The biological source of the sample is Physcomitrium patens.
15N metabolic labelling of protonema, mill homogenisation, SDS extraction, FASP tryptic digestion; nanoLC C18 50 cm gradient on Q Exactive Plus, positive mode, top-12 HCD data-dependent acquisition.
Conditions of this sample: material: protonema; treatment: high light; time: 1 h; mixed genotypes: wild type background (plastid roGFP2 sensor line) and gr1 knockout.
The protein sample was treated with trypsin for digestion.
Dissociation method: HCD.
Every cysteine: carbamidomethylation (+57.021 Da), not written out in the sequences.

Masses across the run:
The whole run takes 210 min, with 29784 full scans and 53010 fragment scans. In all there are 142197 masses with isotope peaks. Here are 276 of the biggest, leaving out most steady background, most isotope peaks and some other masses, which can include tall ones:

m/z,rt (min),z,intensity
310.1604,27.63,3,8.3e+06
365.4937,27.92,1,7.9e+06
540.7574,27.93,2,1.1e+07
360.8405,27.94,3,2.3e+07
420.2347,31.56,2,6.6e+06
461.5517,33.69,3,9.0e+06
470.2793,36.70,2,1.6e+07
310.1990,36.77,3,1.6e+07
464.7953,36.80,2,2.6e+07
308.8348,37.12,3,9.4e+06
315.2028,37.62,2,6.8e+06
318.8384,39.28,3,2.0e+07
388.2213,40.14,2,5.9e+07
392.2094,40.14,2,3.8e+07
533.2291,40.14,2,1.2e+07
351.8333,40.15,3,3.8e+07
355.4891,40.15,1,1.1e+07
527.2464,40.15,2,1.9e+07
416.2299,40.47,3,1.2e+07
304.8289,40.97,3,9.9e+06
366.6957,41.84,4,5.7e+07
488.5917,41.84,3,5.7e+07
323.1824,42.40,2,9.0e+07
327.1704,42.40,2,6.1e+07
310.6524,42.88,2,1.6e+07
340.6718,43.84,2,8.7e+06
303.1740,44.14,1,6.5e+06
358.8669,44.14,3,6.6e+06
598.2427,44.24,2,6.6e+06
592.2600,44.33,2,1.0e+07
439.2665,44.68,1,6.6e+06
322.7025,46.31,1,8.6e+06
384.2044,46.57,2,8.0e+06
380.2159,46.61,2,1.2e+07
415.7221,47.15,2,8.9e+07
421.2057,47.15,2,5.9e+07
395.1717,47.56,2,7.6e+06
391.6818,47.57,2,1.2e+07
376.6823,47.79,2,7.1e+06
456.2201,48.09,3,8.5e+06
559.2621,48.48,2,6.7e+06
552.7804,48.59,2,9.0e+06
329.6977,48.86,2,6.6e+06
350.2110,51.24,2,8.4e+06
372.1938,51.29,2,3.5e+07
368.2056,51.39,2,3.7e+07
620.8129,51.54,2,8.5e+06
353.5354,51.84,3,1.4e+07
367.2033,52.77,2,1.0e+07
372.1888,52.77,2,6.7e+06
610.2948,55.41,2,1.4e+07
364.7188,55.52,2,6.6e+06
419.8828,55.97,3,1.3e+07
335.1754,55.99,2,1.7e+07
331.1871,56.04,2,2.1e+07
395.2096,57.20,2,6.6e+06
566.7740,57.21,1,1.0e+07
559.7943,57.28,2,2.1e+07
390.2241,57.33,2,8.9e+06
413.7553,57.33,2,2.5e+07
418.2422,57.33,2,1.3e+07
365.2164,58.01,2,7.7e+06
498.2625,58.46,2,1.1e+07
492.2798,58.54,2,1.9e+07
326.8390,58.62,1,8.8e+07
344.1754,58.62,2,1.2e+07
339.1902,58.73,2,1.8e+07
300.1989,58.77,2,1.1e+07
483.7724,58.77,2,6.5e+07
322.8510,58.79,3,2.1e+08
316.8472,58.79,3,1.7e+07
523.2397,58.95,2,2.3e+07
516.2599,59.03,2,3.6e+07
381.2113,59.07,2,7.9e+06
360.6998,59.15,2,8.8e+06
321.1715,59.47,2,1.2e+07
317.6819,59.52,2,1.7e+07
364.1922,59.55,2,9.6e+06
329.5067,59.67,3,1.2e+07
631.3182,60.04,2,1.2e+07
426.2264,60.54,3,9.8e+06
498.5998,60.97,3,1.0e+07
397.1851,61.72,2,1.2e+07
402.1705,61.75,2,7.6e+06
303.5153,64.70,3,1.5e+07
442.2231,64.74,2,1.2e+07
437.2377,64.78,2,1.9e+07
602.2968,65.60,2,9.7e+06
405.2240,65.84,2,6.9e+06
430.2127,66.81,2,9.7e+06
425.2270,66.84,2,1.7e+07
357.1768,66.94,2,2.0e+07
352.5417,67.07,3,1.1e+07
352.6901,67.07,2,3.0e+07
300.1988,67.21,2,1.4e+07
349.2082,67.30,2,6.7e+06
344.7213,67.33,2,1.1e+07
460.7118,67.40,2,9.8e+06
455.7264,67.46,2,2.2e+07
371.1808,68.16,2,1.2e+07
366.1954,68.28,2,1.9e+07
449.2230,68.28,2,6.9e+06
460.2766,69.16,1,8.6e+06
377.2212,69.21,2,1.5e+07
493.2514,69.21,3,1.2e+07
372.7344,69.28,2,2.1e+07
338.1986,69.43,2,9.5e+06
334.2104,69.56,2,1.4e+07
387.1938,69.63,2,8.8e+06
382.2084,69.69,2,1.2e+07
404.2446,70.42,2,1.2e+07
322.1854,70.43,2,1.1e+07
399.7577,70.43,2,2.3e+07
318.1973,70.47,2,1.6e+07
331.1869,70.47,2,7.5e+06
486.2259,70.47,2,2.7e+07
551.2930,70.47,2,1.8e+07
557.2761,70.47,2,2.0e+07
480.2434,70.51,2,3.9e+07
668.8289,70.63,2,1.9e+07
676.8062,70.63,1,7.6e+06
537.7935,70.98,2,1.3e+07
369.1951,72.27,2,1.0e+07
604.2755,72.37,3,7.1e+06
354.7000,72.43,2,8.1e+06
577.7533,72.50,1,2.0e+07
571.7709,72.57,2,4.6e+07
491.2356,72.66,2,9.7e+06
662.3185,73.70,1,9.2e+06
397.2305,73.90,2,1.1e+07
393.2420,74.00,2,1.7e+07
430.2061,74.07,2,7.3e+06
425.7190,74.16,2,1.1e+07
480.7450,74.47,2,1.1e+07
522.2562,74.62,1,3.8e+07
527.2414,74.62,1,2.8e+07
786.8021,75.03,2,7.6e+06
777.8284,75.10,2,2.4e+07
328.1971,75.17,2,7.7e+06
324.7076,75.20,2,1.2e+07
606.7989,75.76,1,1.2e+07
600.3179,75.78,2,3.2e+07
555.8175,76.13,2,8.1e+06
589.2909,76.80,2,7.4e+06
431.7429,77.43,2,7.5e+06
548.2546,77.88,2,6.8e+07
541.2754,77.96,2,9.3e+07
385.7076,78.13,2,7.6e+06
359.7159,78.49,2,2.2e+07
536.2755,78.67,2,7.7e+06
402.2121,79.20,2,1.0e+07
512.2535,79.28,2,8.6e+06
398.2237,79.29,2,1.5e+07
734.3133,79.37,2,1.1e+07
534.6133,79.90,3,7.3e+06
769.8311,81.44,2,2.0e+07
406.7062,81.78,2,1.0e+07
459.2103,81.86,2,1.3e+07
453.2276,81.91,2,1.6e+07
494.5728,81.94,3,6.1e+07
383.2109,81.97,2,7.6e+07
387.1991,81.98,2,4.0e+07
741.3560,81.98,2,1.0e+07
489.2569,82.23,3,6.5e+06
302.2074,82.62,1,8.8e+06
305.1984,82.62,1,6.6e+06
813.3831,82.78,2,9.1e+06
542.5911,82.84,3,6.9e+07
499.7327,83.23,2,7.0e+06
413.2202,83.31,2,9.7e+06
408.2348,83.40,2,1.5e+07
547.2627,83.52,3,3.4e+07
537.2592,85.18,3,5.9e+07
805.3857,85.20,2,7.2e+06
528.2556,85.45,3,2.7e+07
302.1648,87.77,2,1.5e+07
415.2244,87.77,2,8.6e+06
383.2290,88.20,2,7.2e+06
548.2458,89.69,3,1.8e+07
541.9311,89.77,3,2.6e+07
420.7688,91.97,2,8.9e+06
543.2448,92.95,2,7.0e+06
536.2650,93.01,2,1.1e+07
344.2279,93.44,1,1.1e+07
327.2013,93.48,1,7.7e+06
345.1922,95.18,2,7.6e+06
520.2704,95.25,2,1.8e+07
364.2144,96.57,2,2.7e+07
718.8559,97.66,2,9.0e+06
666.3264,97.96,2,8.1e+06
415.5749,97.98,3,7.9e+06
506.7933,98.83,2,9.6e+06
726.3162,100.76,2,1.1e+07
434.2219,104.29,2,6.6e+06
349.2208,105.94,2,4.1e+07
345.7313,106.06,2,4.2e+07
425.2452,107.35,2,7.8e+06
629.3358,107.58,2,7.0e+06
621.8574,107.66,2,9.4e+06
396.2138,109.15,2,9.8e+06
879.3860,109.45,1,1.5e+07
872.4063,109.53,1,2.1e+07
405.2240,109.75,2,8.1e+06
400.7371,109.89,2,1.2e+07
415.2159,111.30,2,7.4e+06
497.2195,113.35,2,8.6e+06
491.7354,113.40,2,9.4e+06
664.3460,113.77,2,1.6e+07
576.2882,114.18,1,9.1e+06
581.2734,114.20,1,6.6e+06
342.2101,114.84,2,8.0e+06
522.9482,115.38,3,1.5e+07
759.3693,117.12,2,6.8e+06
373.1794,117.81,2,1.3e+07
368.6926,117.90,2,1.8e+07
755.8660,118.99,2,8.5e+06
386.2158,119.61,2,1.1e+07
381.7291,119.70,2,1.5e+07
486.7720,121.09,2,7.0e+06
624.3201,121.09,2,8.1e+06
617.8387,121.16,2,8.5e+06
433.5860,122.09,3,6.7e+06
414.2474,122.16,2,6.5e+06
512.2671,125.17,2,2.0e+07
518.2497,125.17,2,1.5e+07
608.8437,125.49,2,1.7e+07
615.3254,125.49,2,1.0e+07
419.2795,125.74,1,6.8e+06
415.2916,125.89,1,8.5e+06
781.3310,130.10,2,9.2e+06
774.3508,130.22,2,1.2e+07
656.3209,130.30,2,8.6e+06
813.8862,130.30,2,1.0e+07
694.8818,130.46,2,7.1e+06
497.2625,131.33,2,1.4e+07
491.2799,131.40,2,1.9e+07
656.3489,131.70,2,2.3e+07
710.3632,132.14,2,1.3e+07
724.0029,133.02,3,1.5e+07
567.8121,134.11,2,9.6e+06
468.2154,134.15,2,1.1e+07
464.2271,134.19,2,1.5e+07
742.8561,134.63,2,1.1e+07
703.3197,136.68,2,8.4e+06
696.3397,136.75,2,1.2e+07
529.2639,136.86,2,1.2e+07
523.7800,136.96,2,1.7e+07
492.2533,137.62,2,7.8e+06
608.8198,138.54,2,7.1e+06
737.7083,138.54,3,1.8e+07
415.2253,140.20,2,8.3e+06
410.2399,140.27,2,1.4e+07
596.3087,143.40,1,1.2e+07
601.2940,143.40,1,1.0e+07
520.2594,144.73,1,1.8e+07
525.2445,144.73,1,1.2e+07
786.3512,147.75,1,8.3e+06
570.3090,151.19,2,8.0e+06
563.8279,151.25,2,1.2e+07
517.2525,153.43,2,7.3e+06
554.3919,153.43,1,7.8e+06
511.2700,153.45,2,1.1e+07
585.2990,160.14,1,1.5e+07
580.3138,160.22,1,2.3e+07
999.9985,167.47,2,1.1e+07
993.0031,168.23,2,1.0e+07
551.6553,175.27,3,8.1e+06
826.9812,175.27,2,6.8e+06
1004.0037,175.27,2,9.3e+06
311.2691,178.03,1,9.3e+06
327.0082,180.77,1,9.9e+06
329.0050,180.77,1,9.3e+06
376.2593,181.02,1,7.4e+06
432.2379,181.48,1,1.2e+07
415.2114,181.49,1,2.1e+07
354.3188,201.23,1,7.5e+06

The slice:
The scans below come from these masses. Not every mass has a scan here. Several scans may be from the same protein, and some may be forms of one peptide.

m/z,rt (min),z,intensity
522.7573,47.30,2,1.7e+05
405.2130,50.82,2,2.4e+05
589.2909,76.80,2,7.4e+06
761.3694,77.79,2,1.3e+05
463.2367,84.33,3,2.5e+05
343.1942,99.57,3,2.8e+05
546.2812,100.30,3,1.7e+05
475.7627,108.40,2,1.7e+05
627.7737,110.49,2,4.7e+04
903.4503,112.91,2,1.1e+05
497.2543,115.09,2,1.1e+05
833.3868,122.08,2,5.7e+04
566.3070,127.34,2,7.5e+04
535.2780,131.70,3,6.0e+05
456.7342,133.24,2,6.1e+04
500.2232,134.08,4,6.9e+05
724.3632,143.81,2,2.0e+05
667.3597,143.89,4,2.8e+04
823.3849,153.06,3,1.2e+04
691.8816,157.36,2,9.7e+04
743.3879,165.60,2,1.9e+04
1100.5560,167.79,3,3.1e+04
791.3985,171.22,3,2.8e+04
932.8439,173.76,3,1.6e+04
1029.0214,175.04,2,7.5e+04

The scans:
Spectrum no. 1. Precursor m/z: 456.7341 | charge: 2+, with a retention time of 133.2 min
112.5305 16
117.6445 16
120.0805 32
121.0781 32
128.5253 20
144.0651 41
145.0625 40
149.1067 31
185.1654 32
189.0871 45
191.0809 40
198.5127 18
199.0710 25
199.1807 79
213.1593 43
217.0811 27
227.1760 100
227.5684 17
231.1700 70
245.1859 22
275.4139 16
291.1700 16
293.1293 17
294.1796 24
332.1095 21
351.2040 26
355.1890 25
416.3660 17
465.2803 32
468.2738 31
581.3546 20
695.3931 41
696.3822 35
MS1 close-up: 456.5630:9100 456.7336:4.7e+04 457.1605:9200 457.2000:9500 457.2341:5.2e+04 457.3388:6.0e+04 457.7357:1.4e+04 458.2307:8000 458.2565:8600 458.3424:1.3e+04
Fragment ions:
468.27,y3
581.35,y4
696.38,y5
217.08,b2
332.11,b3
199.07,b2-H2O
189.09,a2
ID: SEDLHRR - 0.90

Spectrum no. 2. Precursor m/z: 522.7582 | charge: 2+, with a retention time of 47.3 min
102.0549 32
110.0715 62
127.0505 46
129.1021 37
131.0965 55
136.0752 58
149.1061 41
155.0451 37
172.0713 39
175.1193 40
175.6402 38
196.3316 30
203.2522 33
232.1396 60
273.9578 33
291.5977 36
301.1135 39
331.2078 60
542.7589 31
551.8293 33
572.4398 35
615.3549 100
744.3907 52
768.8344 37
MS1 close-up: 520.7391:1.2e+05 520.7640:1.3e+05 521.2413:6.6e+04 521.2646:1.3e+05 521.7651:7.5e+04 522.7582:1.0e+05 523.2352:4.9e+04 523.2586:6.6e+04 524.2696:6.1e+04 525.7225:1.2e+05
Fragment ions:
175.12,y1
232.14,y2
331.21,y3
615.35,y6
744.39,y7
172.07,b2
301.11,b3
155.05,b2-NH3
102.05,immonium E
ID: GNEEGNIVGR - 0.99

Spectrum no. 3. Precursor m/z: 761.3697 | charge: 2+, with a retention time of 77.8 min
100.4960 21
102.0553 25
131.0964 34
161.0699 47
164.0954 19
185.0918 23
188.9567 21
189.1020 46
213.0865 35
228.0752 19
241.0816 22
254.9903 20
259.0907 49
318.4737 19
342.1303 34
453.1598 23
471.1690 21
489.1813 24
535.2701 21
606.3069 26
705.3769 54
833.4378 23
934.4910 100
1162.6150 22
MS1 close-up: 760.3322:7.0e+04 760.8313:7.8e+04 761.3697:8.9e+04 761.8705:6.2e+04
Fragment ions:
535.27,y5
606.31,y6
705.38,y7
833.44,y8
934.49,y9
489.18,b4
213.09,b2-H2O
342.13,b3-H2O
471.17,b4-H2O
102.06,a1
241.08,int EE-H2O
259.09,int EE
ID: ETEEVTQVASETAK - 0.99

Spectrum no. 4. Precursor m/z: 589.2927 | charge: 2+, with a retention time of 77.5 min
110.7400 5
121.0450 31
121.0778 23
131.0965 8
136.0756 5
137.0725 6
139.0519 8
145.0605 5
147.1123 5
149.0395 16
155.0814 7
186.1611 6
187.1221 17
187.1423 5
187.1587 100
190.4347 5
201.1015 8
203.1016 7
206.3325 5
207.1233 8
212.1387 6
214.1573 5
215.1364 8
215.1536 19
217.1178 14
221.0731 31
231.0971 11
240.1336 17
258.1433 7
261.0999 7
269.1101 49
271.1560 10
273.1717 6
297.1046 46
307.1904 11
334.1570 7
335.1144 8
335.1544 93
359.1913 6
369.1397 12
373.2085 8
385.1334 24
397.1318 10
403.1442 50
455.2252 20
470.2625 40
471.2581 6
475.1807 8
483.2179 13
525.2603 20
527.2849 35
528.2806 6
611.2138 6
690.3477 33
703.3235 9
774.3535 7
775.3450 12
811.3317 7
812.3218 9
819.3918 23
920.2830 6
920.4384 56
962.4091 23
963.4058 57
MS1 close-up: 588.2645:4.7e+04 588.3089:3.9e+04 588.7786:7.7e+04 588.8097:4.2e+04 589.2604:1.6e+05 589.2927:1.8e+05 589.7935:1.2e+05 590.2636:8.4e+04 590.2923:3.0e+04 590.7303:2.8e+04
Fragment ions:
147.11,y1
373.21,y3
470.26,y4
527.28,y5
690.35,y6
819.39,y7
920.44,y8
145.06,b2
258.14,b3
359.19,b4
240.13,b3-H2O
136.08,immonium Y
ID: GSITEYGPPEK - 0.99

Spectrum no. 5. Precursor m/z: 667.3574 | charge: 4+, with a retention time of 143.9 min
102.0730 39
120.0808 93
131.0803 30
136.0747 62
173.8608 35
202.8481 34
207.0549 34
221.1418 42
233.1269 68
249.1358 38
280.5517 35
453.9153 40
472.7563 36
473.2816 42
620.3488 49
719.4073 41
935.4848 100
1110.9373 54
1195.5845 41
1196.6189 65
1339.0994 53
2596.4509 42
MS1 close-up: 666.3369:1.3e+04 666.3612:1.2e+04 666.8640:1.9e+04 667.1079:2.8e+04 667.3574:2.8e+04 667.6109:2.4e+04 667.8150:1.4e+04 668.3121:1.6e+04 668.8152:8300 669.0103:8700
Fragment ions: none
ID: unassigned

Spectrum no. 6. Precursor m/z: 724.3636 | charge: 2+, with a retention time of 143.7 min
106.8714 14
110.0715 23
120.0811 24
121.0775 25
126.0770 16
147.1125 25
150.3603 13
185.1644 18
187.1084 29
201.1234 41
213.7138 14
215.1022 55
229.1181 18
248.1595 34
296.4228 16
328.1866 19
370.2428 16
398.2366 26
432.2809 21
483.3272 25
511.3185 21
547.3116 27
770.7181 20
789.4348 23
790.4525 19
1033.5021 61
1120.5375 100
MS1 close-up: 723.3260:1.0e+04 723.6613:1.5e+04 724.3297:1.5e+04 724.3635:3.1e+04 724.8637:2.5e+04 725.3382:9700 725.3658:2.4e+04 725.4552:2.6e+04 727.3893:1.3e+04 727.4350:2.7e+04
Fragment ions:
147.11,y1
248.16,y2
432.28,y4
547.31,y5
789.43,y7
1033.50,y9
1120.54,y10
215.10,b2
328.19,b3
187.11,a2
201.12,int LS
229.12,int DL
ID: VDLSDEELDALTK - 0.99

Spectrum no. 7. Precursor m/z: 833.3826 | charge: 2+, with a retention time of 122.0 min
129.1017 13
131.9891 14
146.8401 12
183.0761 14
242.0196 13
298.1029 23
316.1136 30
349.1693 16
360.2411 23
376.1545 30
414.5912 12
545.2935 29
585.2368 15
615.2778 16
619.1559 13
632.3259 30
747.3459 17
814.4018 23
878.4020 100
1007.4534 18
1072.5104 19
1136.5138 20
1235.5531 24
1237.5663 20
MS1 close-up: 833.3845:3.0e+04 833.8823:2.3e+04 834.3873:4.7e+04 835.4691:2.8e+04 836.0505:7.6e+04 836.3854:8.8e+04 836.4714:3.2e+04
Fragment ions:
349.17,y3
545.29,y5
632.33,y6
747.35,y7
1007.45,y9
1136.51,y10
1237.57,y11
316.11,b3
129.10,y1-H2O
1072.51,y10-CH4SO
183.08,b2-H2O
298.10,b3-H2O
376.15,int M[+15.9949]LD
ID: EADLTEM[+15.9949]LDSPVSDK - 0.99

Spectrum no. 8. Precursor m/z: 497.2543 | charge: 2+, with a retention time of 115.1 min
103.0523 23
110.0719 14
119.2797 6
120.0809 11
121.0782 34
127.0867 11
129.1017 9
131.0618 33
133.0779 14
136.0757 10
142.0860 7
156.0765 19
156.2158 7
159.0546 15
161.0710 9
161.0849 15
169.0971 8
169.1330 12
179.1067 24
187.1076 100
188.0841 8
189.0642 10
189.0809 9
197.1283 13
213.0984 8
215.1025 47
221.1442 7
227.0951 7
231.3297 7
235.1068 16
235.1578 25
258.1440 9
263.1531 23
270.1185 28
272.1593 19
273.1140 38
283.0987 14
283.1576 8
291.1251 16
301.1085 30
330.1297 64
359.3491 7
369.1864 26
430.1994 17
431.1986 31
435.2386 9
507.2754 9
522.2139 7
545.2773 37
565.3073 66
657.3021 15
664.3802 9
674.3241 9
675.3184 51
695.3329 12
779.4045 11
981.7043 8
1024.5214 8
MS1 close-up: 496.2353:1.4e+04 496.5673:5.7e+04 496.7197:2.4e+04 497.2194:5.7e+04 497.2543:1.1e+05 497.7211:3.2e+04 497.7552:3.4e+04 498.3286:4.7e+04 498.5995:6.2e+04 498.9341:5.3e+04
Fragment ions:
156.08,y1
213.10,y2
270.12,y3
369.19,y4
565.31,y6
283.16,y6++
664.38,y7
779.40,y8
215.10,b2
330.13,b3
187.11,a2
110.07,immonium H
ID: DVDVPVVGGH - 0.99

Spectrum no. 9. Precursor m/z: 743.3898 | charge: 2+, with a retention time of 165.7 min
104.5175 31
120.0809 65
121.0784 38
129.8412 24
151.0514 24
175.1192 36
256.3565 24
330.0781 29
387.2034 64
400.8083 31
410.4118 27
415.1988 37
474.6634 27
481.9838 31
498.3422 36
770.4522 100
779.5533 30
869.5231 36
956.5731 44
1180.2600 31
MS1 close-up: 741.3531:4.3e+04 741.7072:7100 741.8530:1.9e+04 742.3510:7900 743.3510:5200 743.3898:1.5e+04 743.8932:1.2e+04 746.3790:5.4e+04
Fragment ions:
175.12,y1
498.34,y4
770.45,y7
869.52,y8
415.20,b4
151.05,b2-H2O
387.20,a4
120.08,immonium F
ID: [-17.0265]-QGFVDSVGNTPLIR - 0.90

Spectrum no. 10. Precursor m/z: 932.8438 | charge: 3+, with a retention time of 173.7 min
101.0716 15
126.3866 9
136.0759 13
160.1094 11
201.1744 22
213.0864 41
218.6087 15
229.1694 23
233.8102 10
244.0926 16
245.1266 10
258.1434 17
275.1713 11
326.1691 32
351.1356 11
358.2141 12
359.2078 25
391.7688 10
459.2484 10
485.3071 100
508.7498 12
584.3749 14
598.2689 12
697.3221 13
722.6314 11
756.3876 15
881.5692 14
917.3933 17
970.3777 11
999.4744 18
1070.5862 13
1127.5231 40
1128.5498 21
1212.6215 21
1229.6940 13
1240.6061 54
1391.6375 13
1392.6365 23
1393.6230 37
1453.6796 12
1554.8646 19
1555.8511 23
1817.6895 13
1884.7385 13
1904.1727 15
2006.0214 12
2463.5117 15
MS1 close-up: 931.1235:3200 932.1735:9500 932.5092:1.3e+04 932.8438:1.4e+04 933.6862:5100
Fragment ions:
275.17,y2
485.31,y4
584.37,y5
881.57,y8
1554.86,y15
756.39,b6
999.47,b8
1127.52,b9
1240.61,b10
258.14,y2-NH3
1212.62,a10
326.17,int IPD
101.07,immonium Q
136.08,immonium Y
ID: LRDEIEQDQIPDIYGGALALVPIQK as its M+2 isotope - 0.90

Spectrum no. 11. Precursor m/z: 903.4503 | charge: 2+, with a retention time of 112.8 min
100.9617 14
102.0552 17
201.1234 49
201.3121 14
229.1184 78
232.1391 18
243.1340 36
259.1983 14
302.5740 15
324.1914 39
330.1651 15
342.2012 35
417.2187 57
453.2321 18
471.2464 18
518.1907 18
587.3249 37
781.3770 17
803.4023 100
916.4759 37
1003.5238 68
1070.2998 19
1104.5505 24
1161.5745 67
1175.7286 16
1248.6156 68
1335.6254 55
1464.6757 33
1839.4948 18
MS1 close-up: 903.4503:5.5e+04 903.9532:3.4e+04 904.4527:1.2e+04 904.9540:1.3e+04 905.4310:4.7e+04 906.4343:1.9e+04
Fragment ions:
232.14,y2
417.22,y4
587.32,y6
803.40,y8
916.48,y9
1003.52,y10
1104.55,y11
1161.57,y12
1248.62,y13
1335.63,y14
1464.68,y15
229.12,b2
342.20,b3
471.25,b4
324.19,b3-H2O
453.23,b4-H2O
102.06,a1
201.12,a2
243.13,int LE
330.17,int LES
ID: EVLESSGTSISEGIGQGR - 0.99

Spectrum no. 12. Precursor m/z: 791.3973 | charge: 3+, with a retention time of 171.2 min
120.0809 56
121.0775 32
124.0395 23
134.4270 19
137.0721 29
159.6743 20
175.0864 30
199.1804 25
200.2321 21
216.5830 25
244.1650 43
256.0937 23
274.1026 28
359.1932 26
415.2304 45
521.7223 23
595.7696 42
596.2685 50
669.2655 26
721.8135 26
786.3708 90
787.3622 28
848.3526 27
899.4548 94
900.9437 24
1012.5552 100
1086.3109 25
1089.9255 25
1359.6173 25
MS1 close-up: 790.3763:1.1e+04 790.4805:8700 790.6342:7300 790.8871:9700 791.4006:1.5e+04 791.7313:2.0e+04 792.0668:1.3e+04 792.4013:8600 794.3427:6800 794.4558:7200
Fragment ions: none
ID: not identified

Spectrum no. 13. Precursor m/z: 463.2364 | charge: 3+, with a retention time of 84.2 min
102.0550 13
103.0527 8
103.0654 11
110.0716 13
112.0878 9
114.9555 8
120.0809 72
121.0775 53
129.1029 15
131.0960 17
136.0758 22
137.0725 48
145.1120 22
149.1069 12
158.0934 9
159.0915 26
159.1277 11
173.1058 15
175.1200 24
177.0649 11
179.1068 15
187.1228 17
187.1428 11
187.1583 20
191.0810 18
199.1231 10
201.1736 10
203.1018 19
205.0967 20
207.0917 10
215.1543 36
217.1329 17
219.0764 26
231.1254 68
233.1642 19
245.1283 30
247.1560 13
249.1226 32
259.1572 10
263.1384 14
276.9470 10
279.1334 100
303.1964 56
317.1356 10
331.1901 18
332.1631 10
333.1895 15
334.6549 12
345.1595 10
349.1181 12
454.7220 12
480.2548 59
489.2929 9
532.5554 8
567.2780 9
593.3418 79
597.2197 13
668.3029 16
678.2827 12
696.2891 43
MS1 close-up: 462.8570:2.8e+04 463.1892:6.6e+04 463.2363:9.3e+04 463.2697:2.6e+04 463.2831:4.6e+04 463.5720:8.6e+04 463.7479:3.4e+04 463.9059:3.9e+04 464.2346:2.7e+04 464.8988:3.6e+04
Fragment ions:
175.12,y1
333.19,y3
480.25,y4
593.34,y5
597.22,b5
696.29,b6
454.72,b8++
158.09,y1-NH3
678.28,b6-H2O
102.06,a1
110.07,immonium H
112.09,immonium R-NH3
120.08,immonium F
ID: EEHSNVVIFTGR - 0.85 or none of these - 0.15

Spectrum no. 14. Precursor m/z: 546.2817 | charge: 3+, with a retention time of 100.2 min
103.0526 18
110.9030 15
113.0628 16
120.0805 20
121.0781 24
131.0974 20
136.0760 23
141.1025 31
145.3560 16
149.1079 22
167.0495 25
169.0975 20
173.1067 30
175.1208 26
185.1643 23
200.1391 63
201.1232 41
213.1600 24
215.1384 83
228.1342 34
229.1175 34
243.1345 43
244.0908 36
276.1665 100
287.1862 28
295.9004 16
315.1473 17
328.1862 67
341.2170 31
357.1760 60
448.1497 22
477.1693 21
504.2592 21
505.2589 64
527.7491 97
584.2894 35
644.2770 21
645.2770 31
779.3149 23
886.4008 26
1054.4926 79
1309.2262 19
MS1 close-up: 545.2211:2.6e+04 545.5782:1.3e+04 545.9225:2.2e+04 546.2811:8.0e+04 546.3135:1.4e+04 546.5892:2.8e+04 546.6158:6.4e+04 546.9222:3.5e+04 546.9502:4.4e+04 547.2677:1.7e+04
Fragment ions:
175.12,y1
276.17,y2
886.40,y8
1054.49,y10
527.75,y10++
584.29,y11++
243.13,b2
357.18,b3
215.14,a2
341.22,int NLL
ID: IENLLPAGSVDHDTR - 0.99

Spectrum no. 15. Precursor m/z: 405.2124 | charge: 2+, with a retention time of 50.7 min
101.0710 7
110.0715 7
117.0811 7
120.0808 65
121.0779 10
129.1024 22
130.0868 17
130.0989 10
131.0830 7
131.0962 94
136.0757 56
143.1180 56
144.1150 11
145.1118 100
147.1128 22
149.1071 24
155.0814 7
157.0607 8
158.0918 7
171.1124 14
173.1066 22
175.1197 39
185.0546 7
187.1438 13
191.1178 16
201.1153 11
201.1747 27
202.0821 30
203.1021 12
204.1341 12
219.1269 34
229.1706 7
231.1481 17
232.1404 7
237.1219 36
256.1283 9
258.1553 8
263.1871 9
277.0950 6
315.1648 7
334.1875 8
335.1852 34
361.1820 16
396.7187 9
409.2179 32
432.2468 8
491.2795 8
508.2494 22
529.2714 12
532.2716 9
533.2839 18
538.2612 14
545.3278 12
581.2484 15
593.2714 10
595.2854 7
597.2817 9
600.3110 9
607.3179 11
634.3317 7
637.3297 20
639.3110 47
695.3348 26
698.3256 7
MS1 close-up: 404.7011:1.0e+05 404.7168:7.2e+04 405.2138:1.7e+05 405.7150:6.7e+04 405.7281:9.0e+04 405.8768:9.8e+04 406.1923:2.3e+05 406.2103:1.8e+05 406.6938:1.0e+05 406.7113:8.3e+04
Fragment ions:
175.12,y1
361.18,y3
508.25,y4
595.29,y5
158.09,y1-NH3
187.14,a2
120.08,immonium F
ID: TLSFGER - 0.75 or GITEAYR - 0.10 or none of these - 0.15
More than one peptide fits the precursor and some of the fragments.

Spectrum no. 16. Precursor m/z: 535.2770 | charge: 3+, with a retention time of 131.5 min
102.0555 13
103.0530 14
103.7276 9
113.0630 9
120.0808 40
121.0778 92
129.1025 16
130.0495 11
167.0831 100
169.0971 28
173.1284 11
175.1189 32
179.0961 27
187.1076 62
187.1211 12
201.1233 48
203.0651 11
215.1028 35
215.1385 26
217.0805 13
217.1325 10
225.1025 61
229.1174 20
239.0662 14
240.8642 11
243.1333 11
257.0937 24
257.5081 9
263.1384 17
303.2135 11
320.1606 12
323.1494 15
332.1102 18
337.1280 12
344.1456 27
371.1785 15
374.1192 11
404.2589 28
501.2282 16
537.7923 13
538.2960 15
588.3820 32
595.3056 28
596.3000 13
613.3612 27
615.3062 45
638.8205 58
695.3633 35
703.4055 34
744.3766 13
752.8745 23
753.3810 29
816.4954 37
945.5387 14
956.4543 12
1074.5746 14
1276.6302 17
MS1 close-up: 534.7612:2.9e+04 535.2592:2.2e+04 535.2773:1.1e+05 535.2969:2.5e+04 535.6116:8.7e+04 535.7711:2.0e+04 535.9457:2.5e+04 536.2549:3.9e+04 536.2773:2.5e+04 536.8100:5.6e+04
Compared with scan 6, the neutral mass is about 156.10 Da heavier. Recurring here: scan 6's b2. Moved by the same mass: that scan's y1 to 303.21 (y2 here), y2 to 404.26 (y3 here), y4 to 588.38 (y5 here), y5 to 703.41 (y6 here), y7 to 945.54 (y8 here).
Fragment ions:
175.12,y1
303.21,y2
404.26,y3
588.38,y5
703.41,y6
816.50,y7
945.54,y8
1074.57,y9
537.79,y9++
595.31,y10++
1276.63,y11
638.82,y11++
695.36,y12++
752.87,y13++
215.10,b2
187.11,a2
332.11,int SDE
374.12,int DEE
102.06,immonium E
538.30,y9++ 13C
753.38,y13++ 13C
ID: VDLSDEELDALTKR - 0.99

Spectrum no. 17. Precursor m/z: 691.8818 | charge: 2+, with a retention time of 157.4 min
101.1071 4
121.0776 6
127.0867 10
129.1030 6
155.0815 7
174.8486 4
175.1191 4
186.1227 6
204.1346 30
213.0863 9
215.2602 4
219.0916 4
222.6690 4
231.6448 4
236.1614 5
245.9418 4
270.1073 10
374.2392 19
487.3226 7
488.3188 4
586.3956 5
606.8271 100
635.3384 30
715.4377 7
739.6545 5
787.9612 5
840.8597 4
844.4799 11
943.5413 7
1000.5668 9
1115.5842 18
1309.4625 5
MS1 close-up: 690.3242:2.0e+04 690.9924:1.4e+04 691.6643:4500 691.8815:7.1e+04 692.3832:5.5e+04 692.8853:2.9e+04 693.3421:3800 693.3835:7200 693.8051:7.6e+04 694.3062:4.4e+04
Fragment ions:
204.13,y2
374.24,y4
487.32,y5
586.40,y6
715.44,y7
844.48,y8
943.54,y9
1000.57,y10
1115.58,y11
606.83,y12++
635.34,y13++
129.10,y1-H2O
186.12,y2-H2O
127.09,int GP-CO
155.08,int GP
213.09,int PN[+0.9840]
270.11,int GPN[+0.9840]
101.11,immonium K
ID: LGPN[+0.9840]GVEEVLGLGK - 0.99

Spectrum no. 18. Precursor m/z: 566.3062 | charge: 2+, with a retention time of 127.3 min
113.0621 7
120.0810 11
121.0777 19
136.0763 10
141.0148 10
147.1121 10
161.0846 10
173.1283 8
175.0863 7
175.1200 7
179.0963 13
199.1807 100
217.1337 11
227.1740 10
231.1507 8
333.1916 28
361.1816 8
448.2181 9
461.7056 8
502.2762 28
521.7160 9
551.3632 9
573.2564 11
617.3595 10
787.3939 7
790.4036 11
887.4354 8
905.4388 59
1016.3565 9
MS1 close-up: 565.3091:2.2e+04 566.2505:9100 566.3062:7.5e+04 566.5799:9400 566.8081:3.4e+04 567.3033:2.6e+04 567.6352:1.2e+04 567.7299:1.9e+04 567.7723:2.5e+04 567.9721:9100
Fragment ions:
147.11,y1
333.19,y2
448.22,y3
790.40,y6
905.44,y7
227.17,b2
887.44,y7-H2O
199.18,a2
ID: LIDTIQDWK - 0.99

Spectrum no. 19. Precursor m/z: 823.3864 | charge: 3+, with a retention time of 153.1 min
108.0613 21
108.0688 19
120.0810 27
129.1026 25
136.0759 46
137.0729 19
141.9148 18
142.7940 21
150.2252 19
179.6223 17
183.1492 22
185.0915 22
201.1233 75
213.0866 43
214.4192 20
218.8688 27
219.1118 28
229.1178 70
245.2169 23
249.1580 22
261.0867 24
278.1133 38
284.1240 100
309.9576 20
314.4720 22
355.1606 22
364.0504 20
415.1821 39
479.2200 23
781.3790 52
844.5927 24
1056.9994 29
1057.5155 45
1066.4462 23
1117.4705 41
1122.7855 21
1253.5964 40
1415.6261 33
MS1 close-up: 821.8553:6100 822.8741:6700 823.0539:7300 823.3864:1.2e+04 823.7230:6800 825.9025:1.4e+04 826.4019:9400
Fragment ions:
1057.00,y18++
213.09,b2
284.12,b3
355.16,b4
129.10,y1-H2O
1066.45,y9-H2O
185.09,a2
120.08,immonium F
ID: DPAAPDFKPIPSFEECFPSSTK as its M+1 isotope - 0.60 or none of these - 0.40

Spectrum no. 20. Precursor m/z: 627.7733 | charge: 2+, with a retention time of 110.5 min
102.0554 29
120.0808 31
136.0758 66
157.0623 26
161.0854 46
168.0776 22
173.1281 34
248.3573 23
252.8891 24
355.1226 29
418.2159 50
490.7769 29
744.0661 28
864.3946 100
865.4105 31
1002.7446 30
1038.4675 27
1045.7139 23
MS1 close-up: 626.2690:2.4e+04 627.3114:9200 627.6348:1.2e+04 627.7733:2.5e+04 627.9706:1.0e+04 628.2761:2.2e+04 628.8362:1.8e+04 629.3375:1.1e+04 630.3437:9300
Fragment ions:
418.22,y3
864.39,y7
1038.47,y9
102.06,a1
120.08,immonium F
ID: ESSSPSFDWGR - 0.90

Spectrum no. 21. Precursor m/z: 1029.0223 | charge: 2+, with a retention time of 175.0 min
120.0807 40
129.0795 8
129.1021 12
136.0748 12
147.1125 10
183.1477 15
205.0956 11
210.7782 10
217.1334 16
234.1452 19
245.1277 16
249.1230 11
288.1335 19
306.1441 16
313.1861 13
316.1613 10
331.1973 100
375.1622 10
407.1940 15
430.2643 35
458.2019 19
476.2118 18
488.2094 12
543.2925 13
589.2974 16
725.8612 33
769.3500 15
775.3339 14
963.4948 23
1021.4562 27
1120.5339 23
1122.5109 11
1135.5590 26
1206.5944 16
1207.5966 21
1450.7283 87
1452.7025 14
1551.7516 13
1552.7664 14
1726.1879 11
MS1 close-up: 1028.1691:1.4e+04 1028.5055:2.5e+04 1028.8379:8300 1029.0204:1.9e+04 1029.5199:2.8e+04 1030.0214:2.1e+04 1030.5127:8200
Fragment ions:
147.11,y1
234.15,y2
331.20,y3
430.26,y4
1135.56,y11
1206.59,y12
1450.73,y14
725.86,y14++
1551.75,y15
129.10,y1-H2O
313.19,y3-H2O
589.30,b6-H2O
205.10,int GF
217.13,int PF-CO
245.13,int PF
249.12,int FT
288.13,int TGF-H2O
306.14,int TGF
407.19,int TGFT
488.21,int PFAGN[+0.9840]
120.08,immonium F
1207.60,y12 13C
1552.77,y15 13C
ID: ISTGFTPFAGN[+0.9840]GFTLDVPSK - 0.85 or none of these - 0.15

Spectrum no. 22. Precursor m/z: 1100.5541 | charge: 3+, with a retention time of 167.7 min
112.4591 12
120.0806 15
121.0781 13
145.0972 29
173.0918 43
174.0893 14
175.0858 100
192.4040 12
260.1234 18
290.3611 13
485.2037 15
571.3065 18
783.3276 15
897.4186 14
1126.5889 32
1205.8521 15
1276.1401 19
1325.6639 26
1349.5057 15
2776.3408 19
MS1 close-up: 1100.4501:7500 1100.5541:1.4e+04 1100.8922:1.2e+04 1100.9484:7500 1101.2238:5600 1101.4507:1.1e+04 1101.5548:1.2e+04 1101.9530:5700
Fragment ions:
1126.59,y21++
1276.14,y24++
1325.66,y25++
173.09,b2
260.12,b3
145.10,a2
120.08,immonium F
ID: TASEGGFVNNAVATAAVLEANSVDIN[+0.9840]GRPYYK - 0.35 or TASEGGFVNNAVATAAVLEAN[+0.9840]SVDINGRPYYK - 0.10 or none of these - 0.55
The doubt is over which residue is modified.

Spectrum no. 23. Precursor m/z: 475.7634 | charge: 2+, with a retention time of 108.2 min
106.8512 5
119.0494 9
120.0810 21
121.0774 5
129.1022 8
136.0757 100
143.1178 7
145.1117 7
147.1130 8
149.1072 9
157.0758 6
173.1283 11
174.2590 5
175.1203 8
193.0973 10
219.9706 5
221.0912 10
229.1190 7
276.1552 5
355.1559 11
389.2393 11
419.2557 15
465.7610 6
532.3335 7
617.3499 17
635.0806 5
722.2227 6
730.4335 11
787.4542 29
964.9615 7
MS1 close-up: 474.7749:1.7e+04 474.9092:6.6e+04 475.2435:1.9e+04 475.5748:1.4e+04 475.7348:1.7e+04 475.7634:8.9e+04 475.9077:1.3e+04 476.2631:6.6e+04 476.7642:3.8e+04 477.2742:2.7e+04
Fragment ions:
147.11,y1
276.16,y2
389.24,y3
617.35,y5
730.43,y6
787.45,y7
221.09,b2
129.10,y1-H2O
193.10,a2
229.12,int VE
136.08,immonium Y
ID: YGLVELEK - 0.99

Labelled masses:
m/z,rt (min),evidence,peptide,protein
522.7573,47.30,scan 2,GNEEGNIVGR,Thioredoxin domain-containing protein (A0A2K1ILR2)
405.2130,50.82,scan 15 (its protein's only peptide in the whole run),TLSFGER (uncertain),"Myosin VIII D (G1FTR8), if the peptide is right (rests on one peptide)"
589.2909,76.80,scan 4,GSITEYGPPEK,23 kDa subunit of oxygen evolving system of photosystem II (A9SG93)
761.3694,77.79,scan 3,ETEEVTQVASETAK,Thioredoxin domain-containing protein (A0A2K1ILR2)
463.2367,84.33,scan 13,EEHSNVVIFTGR,Serpin domain-containing protein (A0A2K1JUA8)
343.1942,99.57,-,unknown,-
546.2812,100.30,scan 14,IENLLPAGSVDHDTR,Serpin domain-containing protein (A0A2K1JUA8)
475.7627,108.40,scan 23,YGLVELEK,Serpin domain-containing protein (A0A2K1JUA8)
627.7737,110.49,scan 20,ESSSPSFDWGR,DUF3054 domain-containing protein (A0A2K1KFQ4)
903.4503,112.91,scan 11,EVLESSGTSISEGIGQGR,Cysteine synthase 1 (A9TXJ4)
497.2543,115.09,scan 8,DVDVPVVGGH,Malate dehydrogenase (A0A2K1JPZ2)
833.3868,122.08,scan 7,EADLTEM[+15.9949]LDSPVSDK,Serpin domain-containing protein (A0A2K1JUA8)
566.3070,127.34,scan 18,LIDTIQDWK,Haloacid dehalogenase-like hydrolase domain-containing protein (A9SM81)
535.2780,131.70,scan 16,VDLSDEELDALTKR,Malate dehydrogenase (A0A2K1JPZ2)
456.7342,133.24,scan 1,SEDLHRR,Haloacid dehalogenase-like hydrolase domain-containing protein (A9SM81)
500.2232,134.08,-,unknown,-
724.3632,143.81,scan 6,VDLSDEELDALTK,Malate dehydrogenase (A0A2K1JPZ2)
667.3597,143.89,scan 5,unknown,-
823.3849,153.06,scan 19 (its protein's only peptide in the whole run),DPAAPDFKPIPSFEECFPSSTK as its M+1 isotope (uncertain),"ThiC-associated domain-containing protein (A0A2K1J7Q6), if the peptide is right (rests on one peptide)"
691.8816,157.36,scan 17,LGPN[+0.9840]GVEEVLGLGK,Malate dehydrogenase (A0A2K1JPZ2)
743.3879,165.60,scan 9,[-17.0265]-QGFVDSVGNTPLIR,Cysteine synthase 1 (A9TXJ4)
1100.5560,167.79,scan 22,TASEGGFVNNAVATAAVLEANSVDIN[+0.9840]GRPYYK (only a guess),"23 kDa subunit of oxygen evolving system of photosystem II (A9SG93), if the peptide is right"
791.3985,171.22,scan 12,unknown,-
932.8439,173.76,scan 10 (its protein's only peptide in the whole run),LRDEIEQDQIPDIYGGALALVPIQK as its M+2 isotope,CRAL-TRIO domain-containing protein (A0A2K1KAX3) (rests on one peptide)
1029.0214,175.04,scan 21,ISTGFTPFAGN[+0.9840]GFTLDVPSK,23 kDa subunit of oxygen evolving system of photosystem II (A9SG93)

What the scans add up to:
- Scans 1 and 18: 2 peptides of Haloacid dehalogenase-like hydrolase domain-containing protein (LOC112282965, A9SM81). These scans cover residues 93-99 and 169-177 of its 332 residues.
- Scans 2 and 3: 2 peptides of Thioredoxin domain-containing protein (LOC112275382, A0A2K1ILR2). These scans cover residues 161-174 and 305-314 of its 363 residues.
- Scans 4 and 21: 2 peptides of 23 kDa subunit of oxygen evolving system of photosystem II (LOC112284805, A9SG93). These scans cover residues 97-116 and 152-162 of its 269 residues. Scan 22 may belong here too.
- Scans 6, 8, 16 and 17: 4 peptides of Malate dehydrogenase (LOC112290003, A0A2K1JPZ2). These scans cover residues 197-206, 222-235 and 301-314 of its 345 residues.
- Scans 7, 13, 14 and 23: 4 peptides of Serpin domain-containing protein (PHYPA_014885, A0A2K1JUA8). These scans cover residues 202-216, 297-304, 356-370 and 426-437 of its 445 residues.
- Scans 9 and 11: 2 peptides of Cysteine synthase 1 (LOC112292369, A9TXJ4). These scans cover residues 62-75 and 280-297 of its 414 residues.